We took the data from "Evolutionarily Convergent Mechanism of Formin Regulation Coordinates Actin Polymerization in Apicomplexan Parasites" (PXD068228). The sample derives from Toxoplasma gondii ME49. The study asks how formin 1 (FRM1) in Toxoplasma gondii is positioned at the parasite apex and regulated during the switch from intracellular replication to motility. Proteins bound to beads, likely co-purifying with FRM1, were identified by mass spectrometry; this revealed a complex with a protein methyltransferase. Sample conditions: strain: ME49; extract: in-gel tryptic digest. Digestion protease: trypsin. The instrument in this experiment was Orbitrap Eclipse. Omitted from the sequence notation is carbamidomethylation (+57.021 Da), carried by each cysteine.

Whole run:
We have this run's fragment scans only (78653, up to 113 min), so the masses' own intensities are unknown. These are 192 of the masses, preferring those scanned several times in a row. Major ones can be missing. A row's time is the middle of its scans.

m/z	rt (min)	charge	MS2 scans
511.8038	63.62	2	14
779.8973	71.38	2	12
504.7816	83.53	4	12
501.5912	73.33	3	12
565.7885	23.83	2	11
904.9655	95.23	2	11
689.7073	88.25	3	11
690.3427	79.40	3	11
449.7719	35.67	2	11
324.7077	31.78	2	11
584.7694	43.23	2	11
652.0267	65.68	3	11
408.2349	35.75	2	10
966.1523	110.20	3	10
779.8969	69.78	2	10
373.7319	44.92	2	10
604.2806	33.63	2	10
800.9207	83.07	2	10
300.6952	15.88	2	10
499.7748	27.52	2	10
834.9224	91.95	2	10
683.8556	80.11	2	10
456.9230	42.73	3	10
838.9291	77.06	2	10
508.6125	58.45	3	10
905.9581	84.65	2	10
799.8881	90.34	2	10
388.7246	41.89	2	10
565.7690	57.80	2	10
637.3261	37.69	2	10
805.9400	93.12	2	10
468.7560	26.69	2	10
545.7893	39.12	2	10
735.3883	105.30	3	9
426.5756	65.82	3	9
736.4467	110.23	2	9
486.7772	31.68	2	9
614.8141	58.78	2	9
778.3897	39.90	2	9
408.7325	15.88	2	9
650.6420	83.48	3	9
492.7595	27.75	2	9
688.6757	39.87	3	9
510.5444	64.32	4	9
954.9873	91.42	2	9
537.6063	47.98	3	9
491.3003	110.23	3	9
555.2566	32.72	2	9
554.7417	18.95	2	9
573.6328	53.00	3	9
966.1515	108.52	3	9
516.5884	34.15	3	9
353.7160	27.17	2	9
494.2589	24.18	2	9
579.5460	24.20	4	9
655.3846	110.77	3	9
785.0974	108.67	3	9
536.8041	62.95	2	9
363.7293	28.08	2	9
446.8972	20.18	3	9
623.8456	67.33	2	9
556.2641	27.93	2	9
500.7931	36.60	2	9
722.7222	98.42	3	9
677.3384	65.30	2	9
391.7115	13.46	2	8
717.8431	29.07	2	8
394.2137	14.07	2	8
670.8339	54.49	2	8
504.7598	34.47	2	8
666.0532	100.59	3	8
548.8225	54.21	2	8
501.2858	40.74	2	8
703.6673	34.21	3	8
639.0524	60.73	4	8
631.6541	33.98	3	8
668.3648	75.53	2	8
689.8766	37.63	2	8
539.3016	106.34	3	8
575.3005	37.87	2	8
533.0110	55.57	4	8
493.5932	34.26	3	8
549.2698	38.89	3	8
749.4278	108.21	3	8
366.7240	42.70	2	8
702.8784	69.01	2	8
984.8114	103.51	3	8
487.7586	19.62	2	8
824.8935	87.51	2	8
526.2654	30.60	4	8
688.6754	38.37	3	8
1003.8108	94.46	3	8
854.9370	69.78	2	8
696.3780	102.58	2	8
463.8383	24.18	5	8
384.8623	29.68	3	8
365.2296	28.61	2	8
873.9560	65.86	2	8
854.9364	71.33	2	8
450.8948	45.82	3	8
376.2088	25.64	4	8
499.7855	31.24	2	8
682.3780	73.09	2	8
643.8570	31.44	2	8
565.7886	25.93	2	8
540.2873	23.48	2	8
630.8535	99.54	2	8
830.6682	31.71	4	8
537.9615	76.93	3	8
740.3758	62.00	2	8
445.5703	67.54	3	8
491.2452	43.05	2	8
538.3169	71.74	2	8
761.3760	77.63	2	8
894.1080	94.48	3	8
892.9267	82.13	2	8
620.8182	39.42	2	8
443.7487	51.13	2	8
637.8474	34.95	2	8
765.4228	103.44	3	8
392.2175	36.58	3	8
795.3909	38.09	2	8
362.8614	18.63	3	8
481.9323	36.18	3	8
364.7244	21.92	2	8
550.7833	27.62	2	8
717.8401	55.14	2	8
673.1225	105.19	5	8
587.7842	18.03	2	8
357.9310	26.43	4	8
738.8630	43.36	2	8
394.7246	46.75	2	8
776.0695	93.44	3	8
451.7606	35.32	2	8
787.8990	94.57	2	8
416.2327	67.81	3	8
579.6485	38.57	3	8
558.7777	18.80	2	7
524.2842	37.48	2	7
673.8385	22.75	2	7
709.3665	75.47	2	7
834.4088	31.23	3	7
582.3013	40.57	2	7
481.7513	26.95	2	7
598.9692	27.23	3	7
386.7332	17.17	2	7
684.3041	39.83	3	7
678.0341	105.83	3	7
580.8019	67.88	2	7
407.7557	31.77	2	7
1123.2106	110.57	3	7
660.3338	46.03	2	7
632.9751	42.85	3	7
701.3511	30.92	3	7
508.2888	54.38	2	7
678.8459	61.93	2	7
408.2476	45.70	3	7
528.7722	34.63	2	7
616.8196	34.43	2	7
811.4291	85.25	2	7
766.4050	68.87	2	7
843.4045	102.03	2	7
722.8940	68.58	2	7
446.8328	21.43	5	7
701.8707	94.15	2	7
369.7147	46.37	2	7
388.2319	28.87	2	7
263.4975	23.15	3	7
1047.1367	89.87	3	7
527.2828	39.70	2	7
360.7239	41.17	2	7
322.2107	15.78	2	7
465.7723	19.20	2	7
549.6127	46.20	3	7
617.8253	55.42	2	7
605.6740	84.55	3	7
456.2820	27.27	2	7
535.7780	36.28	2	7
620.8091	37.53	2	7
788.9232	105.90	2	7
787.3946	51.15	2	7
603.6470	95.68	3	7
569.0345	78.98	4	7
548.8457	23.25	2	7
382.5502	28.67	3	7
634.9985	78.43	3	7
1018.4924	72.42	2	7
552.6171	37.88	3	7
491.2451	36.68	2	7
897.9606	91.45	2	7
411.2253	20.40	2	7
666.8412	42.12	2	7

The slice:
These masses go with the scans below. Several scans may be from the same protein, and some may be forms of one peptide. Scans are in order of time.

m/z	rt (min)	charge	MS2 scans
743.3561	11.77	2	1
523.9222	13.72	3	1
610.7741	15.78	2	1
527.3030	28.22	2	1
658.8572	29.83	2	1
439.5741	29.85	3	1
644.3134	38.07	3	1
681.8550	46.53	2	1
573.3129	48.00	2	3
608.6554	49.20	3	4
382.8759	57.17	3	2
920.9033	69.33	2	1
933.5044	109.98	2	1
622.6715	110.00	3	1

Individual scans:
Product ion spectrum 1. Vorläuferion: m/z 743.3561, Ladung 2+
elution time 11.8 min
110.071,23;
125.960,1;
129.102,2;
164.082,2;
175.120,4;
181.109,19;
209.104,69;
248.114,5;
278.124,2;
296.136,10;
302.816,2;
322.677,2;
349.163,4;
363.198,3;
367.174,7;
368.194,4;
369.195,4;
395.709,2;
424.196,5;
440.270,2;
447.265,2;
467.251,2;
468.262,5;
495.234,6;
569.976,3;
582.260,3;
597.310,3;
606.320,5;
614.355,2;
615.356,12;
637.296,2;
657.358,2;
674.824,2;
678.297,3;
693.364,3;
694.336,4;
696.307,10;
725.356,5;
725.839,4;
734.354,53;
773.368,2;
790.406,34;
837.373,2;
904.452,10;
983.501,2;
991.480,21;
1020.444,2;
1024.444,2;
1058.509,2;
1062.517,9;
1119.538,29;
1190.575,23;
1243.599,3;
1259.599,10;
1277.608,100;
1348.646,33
Sequences that fit:
- HASAGASNPSGSVSTR | near certain, 99%
Source protein: Zinc finger PHD-type domain-containing protein (TGME49_271740, S8F4U4)
Peak identities: 110.071 [imm. H], 175.120 [y1], 181.109 [a2], 209.104 [b2], 278.124 [b3-H2O], 296.136 [b3], 349.163 [b4-H2O], 363.198 [y3], 367.174 [b4], 395.709 [y8++], 424.196 [b5], 495.234 [b6], 582.260 [b7], 606.320 [y6], 674.824 [y15++], 678.297 [b8-H2O], 696.307 [b8], 734.354 [p-H2O++], 790.406 [y8], 904.452 [y9], 991.480 [y10], 1024.444 [b12], 1062.517 [y11], 1119.538 [y12], 1190.575 [y13], 1259.599 [y14-H2O], 1277.608 [y14], 1348.646 [y15]

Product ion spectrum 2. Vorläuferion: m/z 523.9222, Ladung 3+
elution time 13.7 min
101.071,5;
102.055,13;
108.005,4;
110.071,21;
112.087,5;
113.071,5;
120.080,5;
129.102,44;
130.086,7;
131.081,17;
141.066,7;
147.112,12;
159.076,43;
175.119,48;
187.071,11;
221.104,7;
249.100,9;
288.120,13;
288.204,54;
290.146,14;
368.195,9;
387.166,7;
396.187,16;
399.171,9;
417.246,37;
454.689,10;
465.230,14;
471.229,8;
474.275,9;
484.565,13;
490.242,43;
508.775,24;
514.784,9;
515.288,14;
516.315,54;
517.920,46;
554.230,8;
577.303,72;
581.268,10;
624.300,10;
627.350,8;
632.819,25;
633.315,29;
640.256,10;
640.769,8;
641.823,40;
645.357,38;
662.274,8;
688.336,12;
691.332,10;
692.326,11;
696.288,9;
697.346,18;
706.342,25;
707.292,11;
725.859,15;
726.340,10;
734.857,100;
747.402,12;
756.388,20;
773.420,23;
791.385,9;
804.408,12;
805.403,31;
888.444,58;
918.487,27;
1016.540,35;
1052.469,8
Sequences that fit:
- TGEEHKDQEVEIR | near certain, 99%
Source protein: Zinc finger PHD-type domain-containing protein (TGME49_271740, S8F4U4)
Peak identities: 101.071 [imm. Q], 102.055 [imm. E], 110.071 [imm. H], 112.087 [imm. R-NH3], 131.081 [a2], 141.066 [b2-H2O], 159.076 [b2], 175.119 [y1], 187.071 [internal GE], 288.120 [b3], 288.204 [y2], 399.171 [b7++], 417.246 [y3], 454.689 [b8-NH3++], 490.242 [y12+++], 508.775 [y8++], 516.315 [y4], 517.920 [p-H2O+++], 577.303 [y9++], 627.350 [y5-H2O], 632.819 [y10-H2O++], 633.315 [y10-NH3++], 641.823 [y10++], 645.357 [y5], 697.346 [y11-H2O++], 706.342 [y11++], 726.340 [y12-NH3++], 734.857 [y12++], 756.388 [y6-NH3], 773.420 [y6], 888.444 [y7], 1016.540 [y8]

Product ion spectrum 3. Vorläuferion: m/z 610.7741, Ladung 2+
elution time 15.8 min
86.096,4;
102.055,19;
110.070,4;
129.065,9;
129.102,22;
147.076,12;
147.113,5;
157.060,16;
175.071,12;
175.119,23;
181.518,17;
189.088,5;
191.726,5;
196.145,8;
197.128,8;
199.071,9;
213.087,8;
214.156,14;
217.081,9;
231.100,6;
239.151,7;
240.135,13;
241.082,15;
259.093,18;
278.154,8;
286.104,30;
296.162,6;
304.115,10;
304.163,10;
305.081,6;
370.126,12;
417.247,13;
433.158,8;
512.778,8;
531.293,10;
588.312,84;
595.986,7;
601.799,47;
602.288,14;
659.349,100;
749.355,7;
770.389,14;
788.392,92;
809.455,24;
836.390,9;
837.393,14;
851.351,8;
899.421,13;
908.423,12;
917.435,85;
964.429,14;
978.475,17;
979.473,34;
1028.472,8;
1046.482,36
Sequences that fit:
- SSEEEAGNLER | near certain, 99%
Source protein: Zinc finger PHD-type domain-containing protein (TGME49_271740, S8F4U4)
Peak identities: 86.096 [imm. L/I], 102.055 [imm. E], 129.065 [internal AG], 147.076 [a2], 157.060 [b2-H2O], 175.071 [b2], 175.119 [y1], 189.088 [internal SE-CO], 199.071 [internal SE-H2O], 217.081 [internal SE], 231.100 [internal EE-CO], 241.082 [internal EE-H2O], 259.093 [internal EE], 286.104 [b3-H2O], 304.115 [b3], 304.163 [y2], 417.247 [y3], 433.158 [b4], 531.293 [y4], 588.312 [y5], 659.349 [y6], 770.389 [y7-H2O], 788.392 [y7], 899.421 [y8-H2O], 917.435 [y8], 1028.472 [y9-H2O], 1046.482 [y9]

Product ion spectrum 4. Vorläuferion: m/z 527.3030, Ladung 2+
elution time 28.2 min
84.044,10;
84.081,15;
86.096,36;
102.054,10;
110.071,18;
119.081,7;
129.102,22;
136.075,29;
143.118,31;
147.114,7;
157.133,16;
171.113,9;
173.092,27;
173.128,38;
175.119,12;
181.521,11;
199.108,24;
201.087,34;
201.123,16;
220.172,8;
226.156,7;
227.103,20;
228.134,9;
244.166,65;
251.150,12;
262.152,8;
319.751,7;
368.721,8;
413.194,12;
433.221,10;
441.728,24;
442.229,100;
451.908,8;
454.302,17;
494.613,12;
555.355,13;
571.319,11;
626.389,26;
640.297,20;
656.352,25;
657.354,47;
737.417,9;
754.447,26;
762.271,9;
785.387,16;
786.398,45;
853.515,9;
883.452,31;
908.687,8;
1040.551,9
Sequences that fit:
- AEVQATPLPK | near certain, 99%
Source protein: Zinc finger PHD-type domain-containing protein (TGME49_271740, S8F4U4)
Peak identities: 84.044 [imm. E-H2O], 84.081 [imm. K-NH3], 86.096 [imm. L/I], 102.054 [imm. E], 129.102 [y1-H2O], 147.114 [y1], 173.092 [a2], 201.087 [b2], 226.156 [y2-H2O], 244.166 [y2], 368.721 [y7-H2O++], 454.302 [y4], 555.355 [y5], 626.389 [y6], 737.417 [y7-NH3], 754.447 [y7], 853.515 [y8]

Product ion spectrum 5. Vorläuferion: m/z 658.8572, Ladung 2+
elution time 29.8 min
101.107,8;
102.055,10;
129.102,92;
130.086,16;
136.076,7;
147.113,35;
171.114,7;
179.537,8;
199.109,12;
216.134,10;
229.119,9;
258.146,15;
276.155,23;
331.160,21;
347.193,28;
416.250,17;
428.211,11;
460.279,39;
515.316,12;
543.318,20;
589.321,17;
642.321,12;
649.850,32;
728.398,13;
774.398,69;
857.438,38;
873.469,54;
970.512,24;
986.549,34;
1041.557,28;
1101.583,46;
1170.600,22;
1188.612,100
Sequences that fit:
- KSDLVNAELAEK | near certain, 99%
Source protein: Zinc finger PHD-type domain-containing protein (TGME49_271740, S8F4U4)
Peak identities: 101.107 [a1], 102.055 [imm. E], 129.102 [y1-H2O], 130.086 [y1-NH3], 147.113 [y1], 199.109 [b2-NH3], 216.134 [b2], 229.119 [internal DL], 258.146 [y2-H2O], 276.155 [y2], 331.160 [b3], 347.193 [y3], 428.211 [internal NAEL], 460.279 [y4], 515.316 [a5], 543.318 [b5], 589.321 [y5], 649.850 [p-H2O++], 728.398 [b7], 774.398 [y7], 857.438 [b8], 873.469 [y8], 970.512 [b9], 986.549 [y9], 1041.557 [b10], 1101.583 [y10], 1170.600 [b11], 1188.612 [y11]

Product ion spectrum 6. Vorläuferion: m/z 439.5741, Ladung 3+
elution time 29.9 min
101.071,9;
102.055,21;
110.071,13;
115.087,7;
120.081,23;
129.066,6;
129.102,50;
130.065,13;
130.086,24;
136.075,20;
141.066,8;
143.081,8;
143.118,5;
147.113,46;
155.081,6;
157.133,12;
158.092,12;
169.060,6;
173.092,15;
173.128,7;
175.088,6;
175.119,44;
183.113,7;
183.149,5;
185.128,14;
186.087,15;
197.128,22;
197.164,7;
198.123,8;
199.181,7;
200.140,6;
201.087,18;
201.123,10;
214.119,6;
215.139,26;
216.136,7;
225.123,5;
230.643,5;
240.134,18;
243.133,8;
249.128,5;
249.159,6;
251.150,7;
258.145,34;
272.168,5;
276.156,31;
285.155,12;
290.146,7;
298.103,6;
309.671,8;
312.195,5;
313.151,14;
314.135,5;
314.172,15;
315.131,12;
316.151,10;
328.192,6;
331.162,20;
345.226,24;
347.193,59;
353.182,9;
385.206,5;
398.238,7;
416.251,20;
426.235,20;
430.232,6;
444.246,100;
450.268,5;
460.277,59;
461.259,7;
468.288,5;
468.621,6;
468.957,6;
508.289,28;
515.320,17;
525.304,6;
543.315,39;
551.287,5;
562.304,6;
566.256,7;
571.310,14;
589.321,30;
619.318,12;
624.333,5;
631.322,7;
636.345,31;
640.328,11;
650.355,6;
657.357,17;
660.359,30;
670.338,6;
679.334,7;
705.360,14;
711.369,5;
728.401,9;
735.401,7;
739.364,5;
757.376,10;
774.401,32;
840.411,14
The same neutral mass as scan 5, in a different charge state and at about the same time. Recurring here: scan 5's b5, b7, y1, y2, y3, y4, y5 and y7.
Sequences that fit:
- KSDLVNAELAEK | near certain, 99%
Source protein: Zinc finger PHD-type domain-containing protein (TGME49_271740, S8F4U4)
Peak identities: 102.055 [imm. E], 129.102 [y1-H2O], 130.086 [y1-NH3], 147.113 [y1], 157.133 [internal LA-CO], 158.092 [internal NA-CO], 173.092 [internal AE-CO], 185.128 [internal LA], 186.087 [internal NA], 198.123 [b2-H2O], 201.087 [internal AE], 214.119 [internal VN], 215.139 [internal EL-CO], 216.136 [b2], 225.123 [internal EL-H2O], 230.643 [y4++], 243.133 [internal EL], 258.145 [y2-H2O], 276.156 [y2], 285.155 [internal VNA], 313.151 [b3-H2O], 314.135 [b3-NH3], 314.172 [internal AEL], 315.131 [internal NAE], 316.151 [internal SDL], 331.162 [b3], 347.193 [y3], 385.206 [internal AELA], 398.238 [internal LVNA], 416.251 [a4], 426.235 [b4-H2O], 444.246 [b4], 460.277 [y4], 515.320 [a5], 525.304 [b5-H2O], 543.315 [b5], 571.310 [y5-H2O], 589.321 [y5], 640.328 [b6-NH3], 657.357 [b6], 660.359 [y6], 711.369 [b7-NH3], 728.401 [b7], 757.376 [y7-NH3], 774.401 [y7], 840.411 [b8-NH3]

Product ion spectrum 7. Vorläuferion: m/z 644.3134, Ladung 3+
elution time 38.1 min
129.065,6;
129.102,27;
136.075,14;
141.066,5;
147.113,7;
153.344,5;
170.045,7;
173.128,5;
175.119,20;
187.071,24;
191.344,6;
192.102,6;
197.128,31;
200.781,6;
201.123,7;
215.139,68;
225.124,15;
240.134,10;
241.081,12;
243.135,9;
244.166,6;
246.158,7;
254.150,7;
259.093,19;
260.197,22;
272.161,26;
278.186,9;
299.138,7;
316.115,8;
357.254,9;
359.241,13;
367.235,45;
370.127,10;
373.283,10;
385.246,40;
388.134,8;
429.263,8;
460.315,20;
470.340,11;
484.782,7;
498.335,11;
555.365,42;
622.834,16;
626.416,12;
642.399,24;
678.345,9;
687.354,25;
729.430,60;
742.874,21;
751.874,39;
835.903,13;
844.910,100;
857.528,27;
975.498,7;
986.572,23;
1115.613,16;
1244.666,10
Sequences that fit:
- EIGEEEEEEKSSPVLAR | near certain, 99%
Source protein: Zinc finger PHD-type domain-containing protein (TGME49_271740, S8F4U4)
Peak identities: 175.119 [y1], 187.071 [internal GE], 197.128 [internal PV], 215.139 [a2], 225.124 [b2-H2O], 241.081 [internal EE-H2O], 243.135 [b2], 246.158 [y2], 259.093 [internal EE], 272.161 [a3], 278.186 [y5++], 316.115 [internal GEE], 359.241 [y3], 429.263 [y8++], 484.782 [y9-H2O++], 555.365 [y5], 622.834 [y11++], 642.399 [y6], 678.345 [y12-H2O++], 687.354 [y12++], 729.430 [y7], 742.874 [y13-H2O++], 751.874 [y13++], 835.903 [y15-H2O++], 844.910 [y15++], 857.528 [y8], 986.572 [y9], 1115.613 [y10], 1244.666 [y11]

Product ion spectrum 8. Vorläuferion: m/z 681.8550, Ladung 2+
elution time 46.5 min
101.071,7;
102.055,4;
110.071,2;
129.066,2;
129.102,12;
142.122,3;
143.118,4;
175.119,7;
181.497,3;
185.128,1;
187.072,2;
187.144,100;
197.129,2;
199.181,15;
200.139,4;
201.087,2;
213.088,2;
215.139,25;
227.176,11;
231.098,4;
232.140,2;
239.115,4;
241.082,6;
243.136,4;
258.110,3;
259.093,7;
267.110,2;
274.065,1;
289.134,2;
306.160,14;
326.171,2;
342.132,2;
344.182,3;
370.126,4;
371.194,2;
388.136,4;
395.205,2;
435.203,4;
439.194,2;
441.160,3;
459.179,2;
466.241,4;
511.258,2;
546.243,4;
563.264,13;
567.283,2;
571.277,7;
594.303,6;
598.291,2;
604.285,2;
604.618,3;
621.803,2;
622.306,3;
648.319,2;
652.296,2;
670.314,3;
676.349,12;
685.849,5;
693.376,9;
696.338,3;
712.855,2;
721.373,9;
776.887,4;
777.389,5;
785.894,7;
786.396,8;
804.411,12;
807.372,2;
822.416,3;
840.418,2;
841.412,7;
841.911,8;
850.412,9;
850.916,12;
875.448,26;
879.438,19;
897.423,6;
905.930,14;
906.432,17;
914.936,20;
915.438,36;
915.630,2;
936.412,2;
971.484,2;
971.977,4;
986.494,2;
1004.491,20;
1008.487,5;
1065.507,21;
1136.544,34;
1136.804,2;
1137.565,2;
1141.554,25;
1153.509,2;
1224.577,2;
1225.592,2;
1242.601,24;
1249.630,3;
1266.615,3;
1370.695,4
Sequences that fit:
- LLAGEGEVQAYGR | near certain, 99%
Source protein: Zinc finger PHD-type domain-containing protein (TGME49_271740, S8F4U4)
Peak identities: 101.071 [imm. Q], 102.055 [imm. E], 175.119 [y1], 199.181 [a2], 227.176 [b2], 232.140 [y2], 258.110 [internal AGE], 371.194 [internal LAGE], 395.205 [y3], 466.241 [y4], 594.303 [y5], 676.349 [y6-NH3], 693.376 [y6], 804.411 [y7-H2O], 822.416 [y7], 879.438 [y8], 1008.487 [y9], 1065.507 [y10], 1136.544 [y11], 1249.630 [y12]

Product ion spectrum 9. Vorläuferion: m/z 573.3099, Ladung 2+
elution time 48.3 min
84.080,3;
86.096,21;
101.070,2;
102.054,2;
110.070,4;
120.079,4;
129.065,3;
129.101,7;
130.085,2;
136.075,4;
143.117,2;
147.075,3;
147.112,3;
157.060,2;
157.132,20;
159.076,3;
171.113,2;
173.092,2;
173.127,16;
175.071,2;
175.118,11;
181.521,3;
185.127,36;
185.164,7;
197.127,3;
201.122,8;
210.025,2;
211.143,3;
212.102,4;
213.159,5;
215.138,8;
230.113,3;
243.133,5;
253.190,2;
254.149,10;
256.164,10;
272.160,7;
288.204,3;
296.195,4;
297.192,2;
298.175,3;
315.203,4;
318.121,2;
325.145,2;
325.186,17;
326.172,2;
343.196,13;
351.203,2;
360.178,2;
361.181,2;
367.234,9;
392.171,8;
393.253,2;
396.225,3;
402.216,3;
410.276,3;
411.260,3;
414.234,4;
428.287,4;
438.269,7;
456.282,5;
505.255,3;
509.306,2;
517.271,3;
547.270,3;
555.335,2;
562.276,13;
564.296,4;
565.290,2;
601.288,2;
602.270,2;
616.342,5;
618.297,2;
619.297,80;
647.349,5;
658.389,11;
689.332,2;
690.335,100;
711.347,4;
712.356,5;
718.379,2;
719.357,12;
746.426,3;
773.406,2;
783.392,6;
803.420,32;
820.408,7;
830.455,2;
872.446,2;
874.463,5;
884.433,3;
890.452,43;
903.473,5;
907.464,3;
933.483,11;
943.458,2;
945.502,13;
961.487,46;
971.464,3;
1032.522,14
Sequences that fit:
- LAASLAGGLGCR | near certain, 99%
Source protein: Zinc finger PHD-type domain-containing protein (TGME49_271740, S8F4U4)
Peak identities: 86.096 [imm. L/I], 101.070 [internal AG-CO], 129.065 [internal AG], 143.117 [internal GL-CO], 157.132 [a2], 159.076 [internal AS], 171.113 [internal GL], 173.127 [internal SL-CO], 175.118 [y1], 185.127 [b2], 201.122 [internal SL], 212.102 [internal AAS-H2O], 230.113 [internal AAS], 254.149 [internal ASL-H2O], 256.164 [b3], 272.160 [internal ASL], 315.203 [a4], 318.121 [y2-NH3], 325.186 [b4-H2O], 343.196 [b4], 392.171 [y3], 402.216 [y8++], 428.287 [a5], 438.269 [b5-H2O], 456.282 [b5], 505.255 [y4], 509.306 [b6-H2O], 562.276 [y5], 602.270 [y6-NH3], 619.297 [y6], 690.335 [y7], 803.420 [y8], 872.446 [y9-H2O], 890.452 [y9], 961.487 [y10], 1032.522 [y11]

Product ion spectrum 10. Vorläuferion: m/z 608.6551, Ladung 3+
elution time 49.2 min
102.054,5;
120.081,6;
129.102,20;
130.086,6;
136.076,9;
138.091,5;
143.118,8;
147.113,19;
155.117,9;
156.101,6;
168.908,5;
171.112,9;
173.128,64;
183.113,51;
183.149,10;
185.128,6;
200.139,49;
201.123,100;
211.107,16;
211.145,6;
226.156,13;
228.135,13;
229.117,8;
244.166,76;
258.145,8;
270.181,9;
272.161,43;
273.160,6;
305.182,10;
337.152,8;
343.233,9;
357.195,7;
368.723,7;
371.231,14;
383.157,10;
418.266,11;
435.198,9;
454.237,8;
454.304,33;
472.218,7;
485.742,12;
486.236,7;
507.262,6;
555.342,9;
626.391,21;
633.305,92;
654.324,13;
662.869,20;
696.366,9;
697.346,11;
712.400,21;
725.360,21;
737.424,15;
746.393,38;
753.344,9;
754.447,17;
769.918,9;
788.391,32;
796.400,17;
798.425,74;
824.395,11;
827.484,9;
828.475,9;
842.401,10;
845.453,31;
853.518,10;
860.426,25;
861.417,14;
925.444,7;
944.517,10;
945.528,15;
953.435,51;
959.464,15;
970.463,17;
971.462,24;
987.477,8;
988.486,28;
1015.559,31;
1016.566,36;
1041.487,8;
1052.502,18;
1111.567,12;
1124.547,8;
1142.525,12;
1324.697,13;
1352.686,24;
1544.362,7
Compared with scan 4, the neutral mass is about 770.35 Da heavier. Shared peaks include scan 4's y1, y2, y4, y5, y6, y7 and y8.
Sequences that fit:
- EVGDVDRAEVQATPLPK | near certain, 99%
Source protein: Zinc finger PHD-type domain-containing protein (TGME49_271740, S8F4U4)
Peak identities: 102.054 [a1], 129.102 [y1-H2O], 130.086 [y1-NH3], 147.113 [y1], 201.123 [a2], 211.107 [b2-H2O], 226.156 [y2-H2O], 229.117 [b2], 244.166 [y2], 258.145 [a3], 305.182 [y6-NH3++], 368.723 [y7-H2O++], 383.157 [b4-H2O], 454.304 [y4], 472.218 [internal DRAE], 555.342 [y5], 626.391 [y6], 662.869 [y12++], 712.400 [y13++], 725.360 [b14-H2O++], 737.424 [y7-NH3], 753.344 [b7-H2O], 754.447 [y7], 769.918 [y14++], 798.425 [y15++], 824.395 [b8-H2O], 842.401 [b8], 853.518 [y8], 953.435 [b9-H2O], 1052.502 [b10-H2O]
Probably co-isolated: TVAVVLPTCQK (2+), giving 272.161 [b3], 371.231 [b4], 633.305 [y5], 746.393 [y6], 845.453 [y7], 1015.559 [y9]

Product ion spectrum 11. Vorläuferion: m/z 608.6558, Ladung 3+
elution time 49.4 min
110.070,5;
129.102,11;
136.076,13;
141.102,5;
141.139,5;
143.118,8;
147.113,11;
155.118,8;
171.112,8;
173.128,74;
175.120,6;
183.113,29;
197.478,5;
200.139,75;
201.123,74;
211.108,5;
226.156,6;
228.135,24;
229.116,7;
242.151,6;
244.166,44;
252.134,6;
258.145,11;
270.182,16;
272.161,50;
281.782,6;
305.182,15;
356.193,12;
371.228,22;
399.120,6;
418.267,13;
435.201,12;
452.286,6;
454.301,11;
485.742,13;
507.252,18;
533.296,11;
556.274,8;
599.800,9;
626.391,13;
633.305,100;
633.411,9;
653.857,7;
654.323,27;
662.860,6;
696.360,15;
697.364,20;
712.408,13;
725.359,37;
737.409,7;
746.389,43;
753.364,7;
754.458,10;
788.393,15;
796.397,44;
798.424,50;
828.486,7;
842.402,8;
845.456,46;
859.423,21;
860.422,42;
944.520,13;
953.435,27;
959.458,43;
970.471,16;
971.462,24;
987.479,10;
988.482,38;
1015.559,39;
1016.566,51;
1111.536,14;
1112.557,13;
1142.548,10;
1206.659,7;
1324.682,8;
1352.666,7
Same precursor as scan 10 and at about the same time. The peaks in common include scan 10's y1, y2, y4, y6, y7, y12++, y13++ and y15++.
Sequences that fit:
- EVGDVDRAEVQATPLPK | near certain, 99%
Source protein: Zinc finger PHD-type domain-containing protein (TGME49_271740, S8F4U4)
Peak identities: 129.102 [y1-H2O], 147.113 [y1], 201.123 [a2], 211.108 [b2-H2O], 226.156 [y2-H2O], 229.116 [b2], 244.166 [y2], 258.145 [a3], 305.182 [y6-NH3++], 454.301 [y4], 599.800 [b11++], 626.391 [y6], 653.857 [y12-H2O++], 662.860 [y12++], 712.408 [y13++], 725.359 [b14-H2O++], 737.409 [y7-NH3], 753.364 [b7-H2O], 754.458 [y7], 798.424 [y15++], 842.402 [b8], 953.435 [b9-H2O], 971.462 [b9], 1352.666 [b13-H2O]
Probably co-isolated: TVAVVLPTCQK (2+), giving 272.161 [b3], 371.228 [b4], 435.201 [y3], 633.305 [y5], 746.389 [y6], 845.456 [y7], 944.520 [y8], 1015.559 [y9]

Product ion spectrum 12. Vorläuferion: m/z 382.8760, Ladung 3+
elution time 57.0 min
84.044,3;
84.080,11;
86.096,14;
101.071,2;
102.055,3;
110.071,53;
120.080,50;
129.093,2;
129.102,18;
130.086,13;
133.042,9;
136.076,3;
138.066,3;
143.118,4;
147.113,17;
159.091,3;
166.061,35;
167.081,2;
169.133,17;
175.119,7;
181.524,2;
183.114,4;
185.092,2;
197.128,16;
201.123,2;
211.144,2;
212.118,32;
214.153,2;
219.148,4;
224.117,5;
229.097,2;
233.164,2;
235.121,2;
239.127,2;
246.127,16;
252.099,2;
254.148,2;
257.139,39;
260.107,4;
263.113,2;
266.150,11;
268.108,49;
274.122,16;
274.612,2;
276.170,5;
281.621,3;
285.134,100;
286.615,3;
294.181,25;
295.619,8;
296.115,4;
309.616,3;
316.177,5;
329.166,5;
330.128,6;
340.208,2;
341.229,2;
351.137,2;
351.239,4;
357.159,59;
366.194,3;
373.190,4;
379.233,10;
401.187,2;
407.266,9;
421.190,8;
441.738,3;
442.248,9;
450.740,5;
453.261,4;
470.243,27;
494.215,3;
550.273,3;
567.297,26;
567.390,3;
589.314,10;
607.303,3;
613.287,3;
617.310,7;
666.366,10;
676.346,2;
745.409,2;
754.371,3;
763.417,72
Sequences that fit:
- VFHPVCLFK | near certain, 99%
Source protein: Zinc finger PHD-type domain-containing protein (TGME49_271740, S8F4U4)
Peak identities: 84.080 [imm. K-NH3], 86.096 [imm. L/I], 110.071 [imm. H], 120.080 [imm. F], 129.102 [y1-H2O], 130.086 [y1-NH3], 133.042 [imm. C(cam)], 147.113 [y1], 219.148 [a2], 276.170 [y2-H2O], 294.181 [y2], 357.159 [internal PVC], 366.194 [b3-H2O], 373.190 [internal VCL], 407.266 [y3], 421.190 [internal CLF], 450.740 [y7++], 470.243 [internal PVCL], 494.215 [internal HPVC], 550.273 [y4-NH3], 567.297 [y4], 617.310 [internal PVCLF], 666.366 [y5], 763.417 [y6]

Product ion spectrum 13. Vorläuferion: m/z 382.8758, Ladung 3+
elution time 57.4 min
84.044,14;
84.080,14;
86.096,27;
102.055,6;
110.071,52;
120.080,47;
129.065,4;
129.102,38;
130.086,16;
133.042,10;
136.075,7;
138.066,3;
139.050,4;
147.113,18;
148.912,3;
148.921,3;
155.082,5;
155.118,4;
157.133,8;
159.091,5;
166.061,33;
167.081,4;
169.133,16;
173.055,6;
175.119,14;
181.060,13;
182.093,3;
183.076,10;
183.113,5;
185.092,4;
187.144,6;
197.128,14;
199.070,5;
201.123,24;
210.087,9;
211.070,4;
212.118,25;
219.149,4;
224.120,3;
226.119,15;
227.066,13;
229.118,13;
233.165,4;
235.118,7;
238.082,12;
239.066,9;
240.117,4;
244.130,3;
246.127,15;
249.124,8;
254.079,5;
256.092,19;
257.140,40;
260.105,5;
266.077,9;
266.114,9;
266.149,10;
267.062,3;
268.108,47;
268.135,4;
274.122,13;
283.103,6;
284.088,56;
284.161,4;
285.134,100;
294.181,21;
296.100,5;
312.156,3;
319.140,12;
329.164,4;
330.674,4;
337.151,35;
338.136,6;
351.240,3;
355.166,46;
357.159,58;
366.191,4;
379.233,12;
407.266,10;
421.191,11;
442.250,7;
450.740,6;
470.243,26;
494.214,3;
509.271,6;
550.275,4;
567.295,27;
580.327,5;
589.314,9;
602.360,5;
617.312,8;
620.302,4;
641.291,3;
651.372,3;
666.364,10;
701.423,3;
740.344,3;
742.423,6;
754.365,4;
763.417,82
The same precursor as scan 12 and at about the same time. Shared peaks include that scan's y1, y2, y3, y4, y5, y6 and y7++.
Sequences that fit:
- VFHPVCLFK | near certain, 99%
Source protein: Zinc finger PHD-type domain-containing protein (TGME49_271740, S8F4U4)
Peak identities: 84.080 [imm. K-NH3], 86.096 [imm. L/I], 110.071 [imm. H], 120.080 [imm. F], 129.102 [y1-H2O], 130.086 [y1-NH3], 133.042 [imm. C(cam)], 147.113 [y1], 219.149 [a2], 294.181 [y2], 357.159 [internal PVC], 366.191 [b3-H2O], 407.266 [y3], 421.191 [internal CLF], 450.740 [y7++], 470.243 [internal PVCL], 494.214 [internal HPVC], 567.295 [y4], 580.327 [b5], 617.312 [internal PVCLF], 666.364 [y5], 763.417 [y6]

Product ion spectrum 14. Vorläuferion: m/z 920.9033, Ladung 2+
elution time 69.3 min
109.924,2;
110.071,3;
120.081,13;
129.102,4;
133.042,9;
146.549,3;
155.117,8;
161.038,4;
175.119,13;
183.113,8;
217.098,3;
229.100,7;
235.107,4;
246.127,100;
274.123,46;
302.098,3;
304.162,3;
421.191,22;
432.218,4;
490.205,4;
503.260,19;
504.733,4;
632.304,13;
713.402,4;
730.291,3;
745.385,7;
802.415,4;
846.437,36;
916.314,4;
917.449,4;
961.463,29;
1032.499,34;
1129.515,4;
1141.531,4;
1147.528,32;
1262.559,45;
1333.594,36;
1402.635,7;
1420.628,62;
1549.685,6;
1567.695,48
Sequences that fit:
- CLFSADDADTLEAQER | near certain, 99%
Source protein: Zinc finger PHD-type domain-containing protein (TGME49_271740, S8F4U4)
Peak identities: 120.081 [imm. F], 133.042 [a1], 175.119 [y1], 217.098 [internal FS-H2O], 235.107 [internal FS], 246.127 [a2], 274.123 [b2], 302.098 [internal ADD], 304.162 [y2], 421.191 [b3], 432.218 [y3], 503.260 [y4], 632.304 [y5], 745.385 [y6], 846.437 [y7], 961.463 [y8], 1032.499 [y9], 1129.515 [y10-H2O], 1147.528 [y10], 1262.559 [y11], 1333.594 [y12], 1420.628 [y13], 1549.685 [y14-H2O], 1567.695 [y14]

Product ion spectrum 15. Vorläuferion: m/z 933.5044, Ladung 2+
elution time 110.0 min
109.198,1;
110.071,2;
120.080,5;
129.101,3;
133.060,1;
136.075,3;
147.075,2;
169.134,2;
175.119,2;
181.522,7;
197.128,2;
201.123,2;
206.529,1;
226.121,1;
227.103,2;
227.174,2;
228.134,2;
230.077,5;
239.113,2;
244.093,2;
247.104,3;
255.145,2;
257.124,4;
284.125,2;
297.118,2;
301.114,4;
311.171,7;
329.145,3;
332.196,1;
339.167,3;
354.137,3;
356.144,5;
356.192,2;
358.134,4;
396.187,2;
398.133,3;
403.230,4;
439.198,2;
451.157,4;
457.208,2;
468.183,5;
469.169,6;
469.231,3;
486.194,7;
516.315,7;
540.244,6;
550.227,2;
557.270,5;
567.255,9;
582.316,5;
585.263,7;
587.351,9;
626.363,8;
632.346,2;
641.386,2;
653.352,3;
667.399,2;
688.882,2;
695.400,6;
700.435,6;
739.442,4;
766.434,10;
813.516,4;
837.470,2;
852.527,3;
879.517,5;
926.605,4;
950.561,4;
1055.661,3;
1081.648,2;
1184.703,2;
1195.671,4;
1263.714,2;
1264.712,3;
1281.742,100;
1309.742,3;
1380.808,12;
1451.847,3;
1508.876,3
Sequences that fit:
- GGDQGAVPEEILLALAGQK | near certain, 99%
Source protein: Zinc finger PHD-type domain-containing protein (TGME49_271740, S8F4U4)
Peak identities: 129.101 [y1-H2O], 169.134 [internal VP-CO], 197.128 [internal VP], 227.103 [internal PE], 227.174 [internal IL], 228.134 [internal GAV], 230.077 [b3], 244.093 [internal DQ], 257.124 [internal QGA], 301.114 [internal GDQ], 332.196 [y3], 356.144 [internal PEE], 356.192 [internal QGAV], 358.134 [b4], 398.133 [b5-NH3], 403.230 [y4], 468.183 [b6-H2O], 469.169 [b6-NH3], 469.231 [internal PEEI], 486.194 [b6], 516.315 [y5], 557.270 [a7], 567.255 [b7-H2O], 582.316 [internal PEEIL], 585.263 [b7], 587.351 [y6], 695.400 [internal PEEILL], 700.435 [y7], 813.516 [y8], 926.605 [y9], 1264.712 [y12-NH3], 1281.742 [y12], 1380.808 [y13], 1451.847 [y14], 1508.876 [y15]

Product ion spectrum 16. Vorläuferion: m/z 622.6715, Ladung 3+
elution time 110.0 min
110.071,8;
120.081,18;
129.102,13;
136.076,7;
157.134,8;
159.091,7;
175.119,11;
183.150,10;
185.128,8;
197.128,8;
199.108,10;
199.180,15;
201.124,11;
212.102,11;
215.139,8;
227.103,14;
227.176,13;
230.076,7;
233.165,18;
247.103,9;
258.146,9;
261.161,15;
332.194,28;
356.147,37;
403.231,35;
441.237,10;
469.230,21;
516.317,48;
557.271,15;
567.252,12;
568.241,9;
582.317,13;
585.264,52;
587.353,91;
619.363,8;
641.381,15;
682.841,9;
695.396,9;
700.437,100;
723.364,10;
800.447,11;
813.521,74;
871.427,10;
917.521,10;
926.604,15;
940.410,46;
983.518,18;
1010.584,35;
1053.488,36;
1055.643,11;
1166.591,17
Same neutral mass as scan 15, at another charge and at about the same time. The peaks in common include that scan's b7, y3, y4, y5, y6, y7, y8 and y9.
Sequences that fit:
- GGDQGAVPEEILLALAGQK | near certain, 99%
Source protein: Zinc finger PHD-type domain-containing protein (TGME49_271740, S8F4U4)
Peak identities: 129.102 [y1-H2O], 157.134 [internal LA-CO], 185.128 [internal LA], 197.128 [internal VP], 199.108 [internal PE-CO], 199.180 [internal IL-CO], 227.103 [internal PE], 227.176 [internal IL], 230.076 [b3], 258.146 [y2-NH3], 332.194 [y3], 356.147 [internal PEE], 403.231 [y4], 469.230 [internal PEEI], 516.317 [y5], 557.271 [a7], 567.252 [b7-H2O], 568.241 [b7-NH3], 582.317 [internal PEEIL], 585.264 [b7], 587.353 [y6], 641.381 [y12++], 695.396 [internal PEEILL], 700.437 [y7], 813.521 [y8], 926.604 [y9], 940.410 [b10], 1053.488 [b11], 1055.643 [y10]

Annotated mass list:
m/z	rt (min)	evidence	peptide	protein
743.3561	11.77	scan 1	HASAGASNPSGSVSTR	Zinc finger PHD-type domain-containing protein (S8F4U4)
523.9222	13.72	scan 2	TGEEHKDQEVEIR	Zinc finger PHD-type domain-containing protein (S8F4U4)
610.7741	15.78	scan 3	SSEEEAGNLER	Zinc finger PHD-type domain-containing protein (S8F4U4)
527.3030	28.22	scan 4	AEVQATPLPK	Zinc finger PHD-type domain-containing protein (S8F4U4)
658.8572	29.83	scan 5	KSDLVNAELAEK	Zinc finger PHD-type domain-containing protein (S8F4U4)
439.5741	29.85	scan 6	KSDLVNAELAEK	Zinc finger PHD-type domain-containing protein (S8F4U4)
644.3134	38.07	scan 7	EIGEEEEEEKSSPVLAR	Zinc finger PHD-type domain-containing protein (S8F4U4)
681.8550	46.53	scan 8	LLAGEGEVQAYGR	Zinc finger PHD-type domain-containing protein (S8F4U4)
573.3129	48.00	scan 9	LAASLAGGLGCR	Zinc finger PHD-type domain-containing protein (S8F4U4)
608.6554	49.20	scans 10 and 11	EVGDVDRAEVQATPLPK	Zinc finger PHD-type domain-containing protein (S8F4U4)
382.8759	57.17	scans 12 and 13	VFHPVCLFK	Zinc finger PHD-type domain-containing protein (S8F4U4)
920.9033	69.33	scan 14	CLFSADDADTLEAQER	Zinc finger PHD-type domain-containing protein (S8F4U4)
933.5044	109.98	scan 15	GGDQGAVPEEILLALAGQK	Zinc finger PHD-type domain-containing protein (S8F4U4)
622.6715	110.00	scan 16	GGDQGAVPEEILLALAGQK	Zinc finger PHD-type domain-containing protein (S8F4U4)

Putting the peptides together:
- Scans 1, 2, 3, 4, 5, 6, 7, 8, 9, 10, 11, 12, 13, 14, 15 and 16: 12 peptides of Zinc finger PHD-type domain-containing protein (TGME49_271740, S8F4U4). These scans cover residues 153-168, 283-301, 472-496, 543-559, 647-658, 730-746, 808-823, 876-888, 929-939 and 994-1002 of its 1984 residues.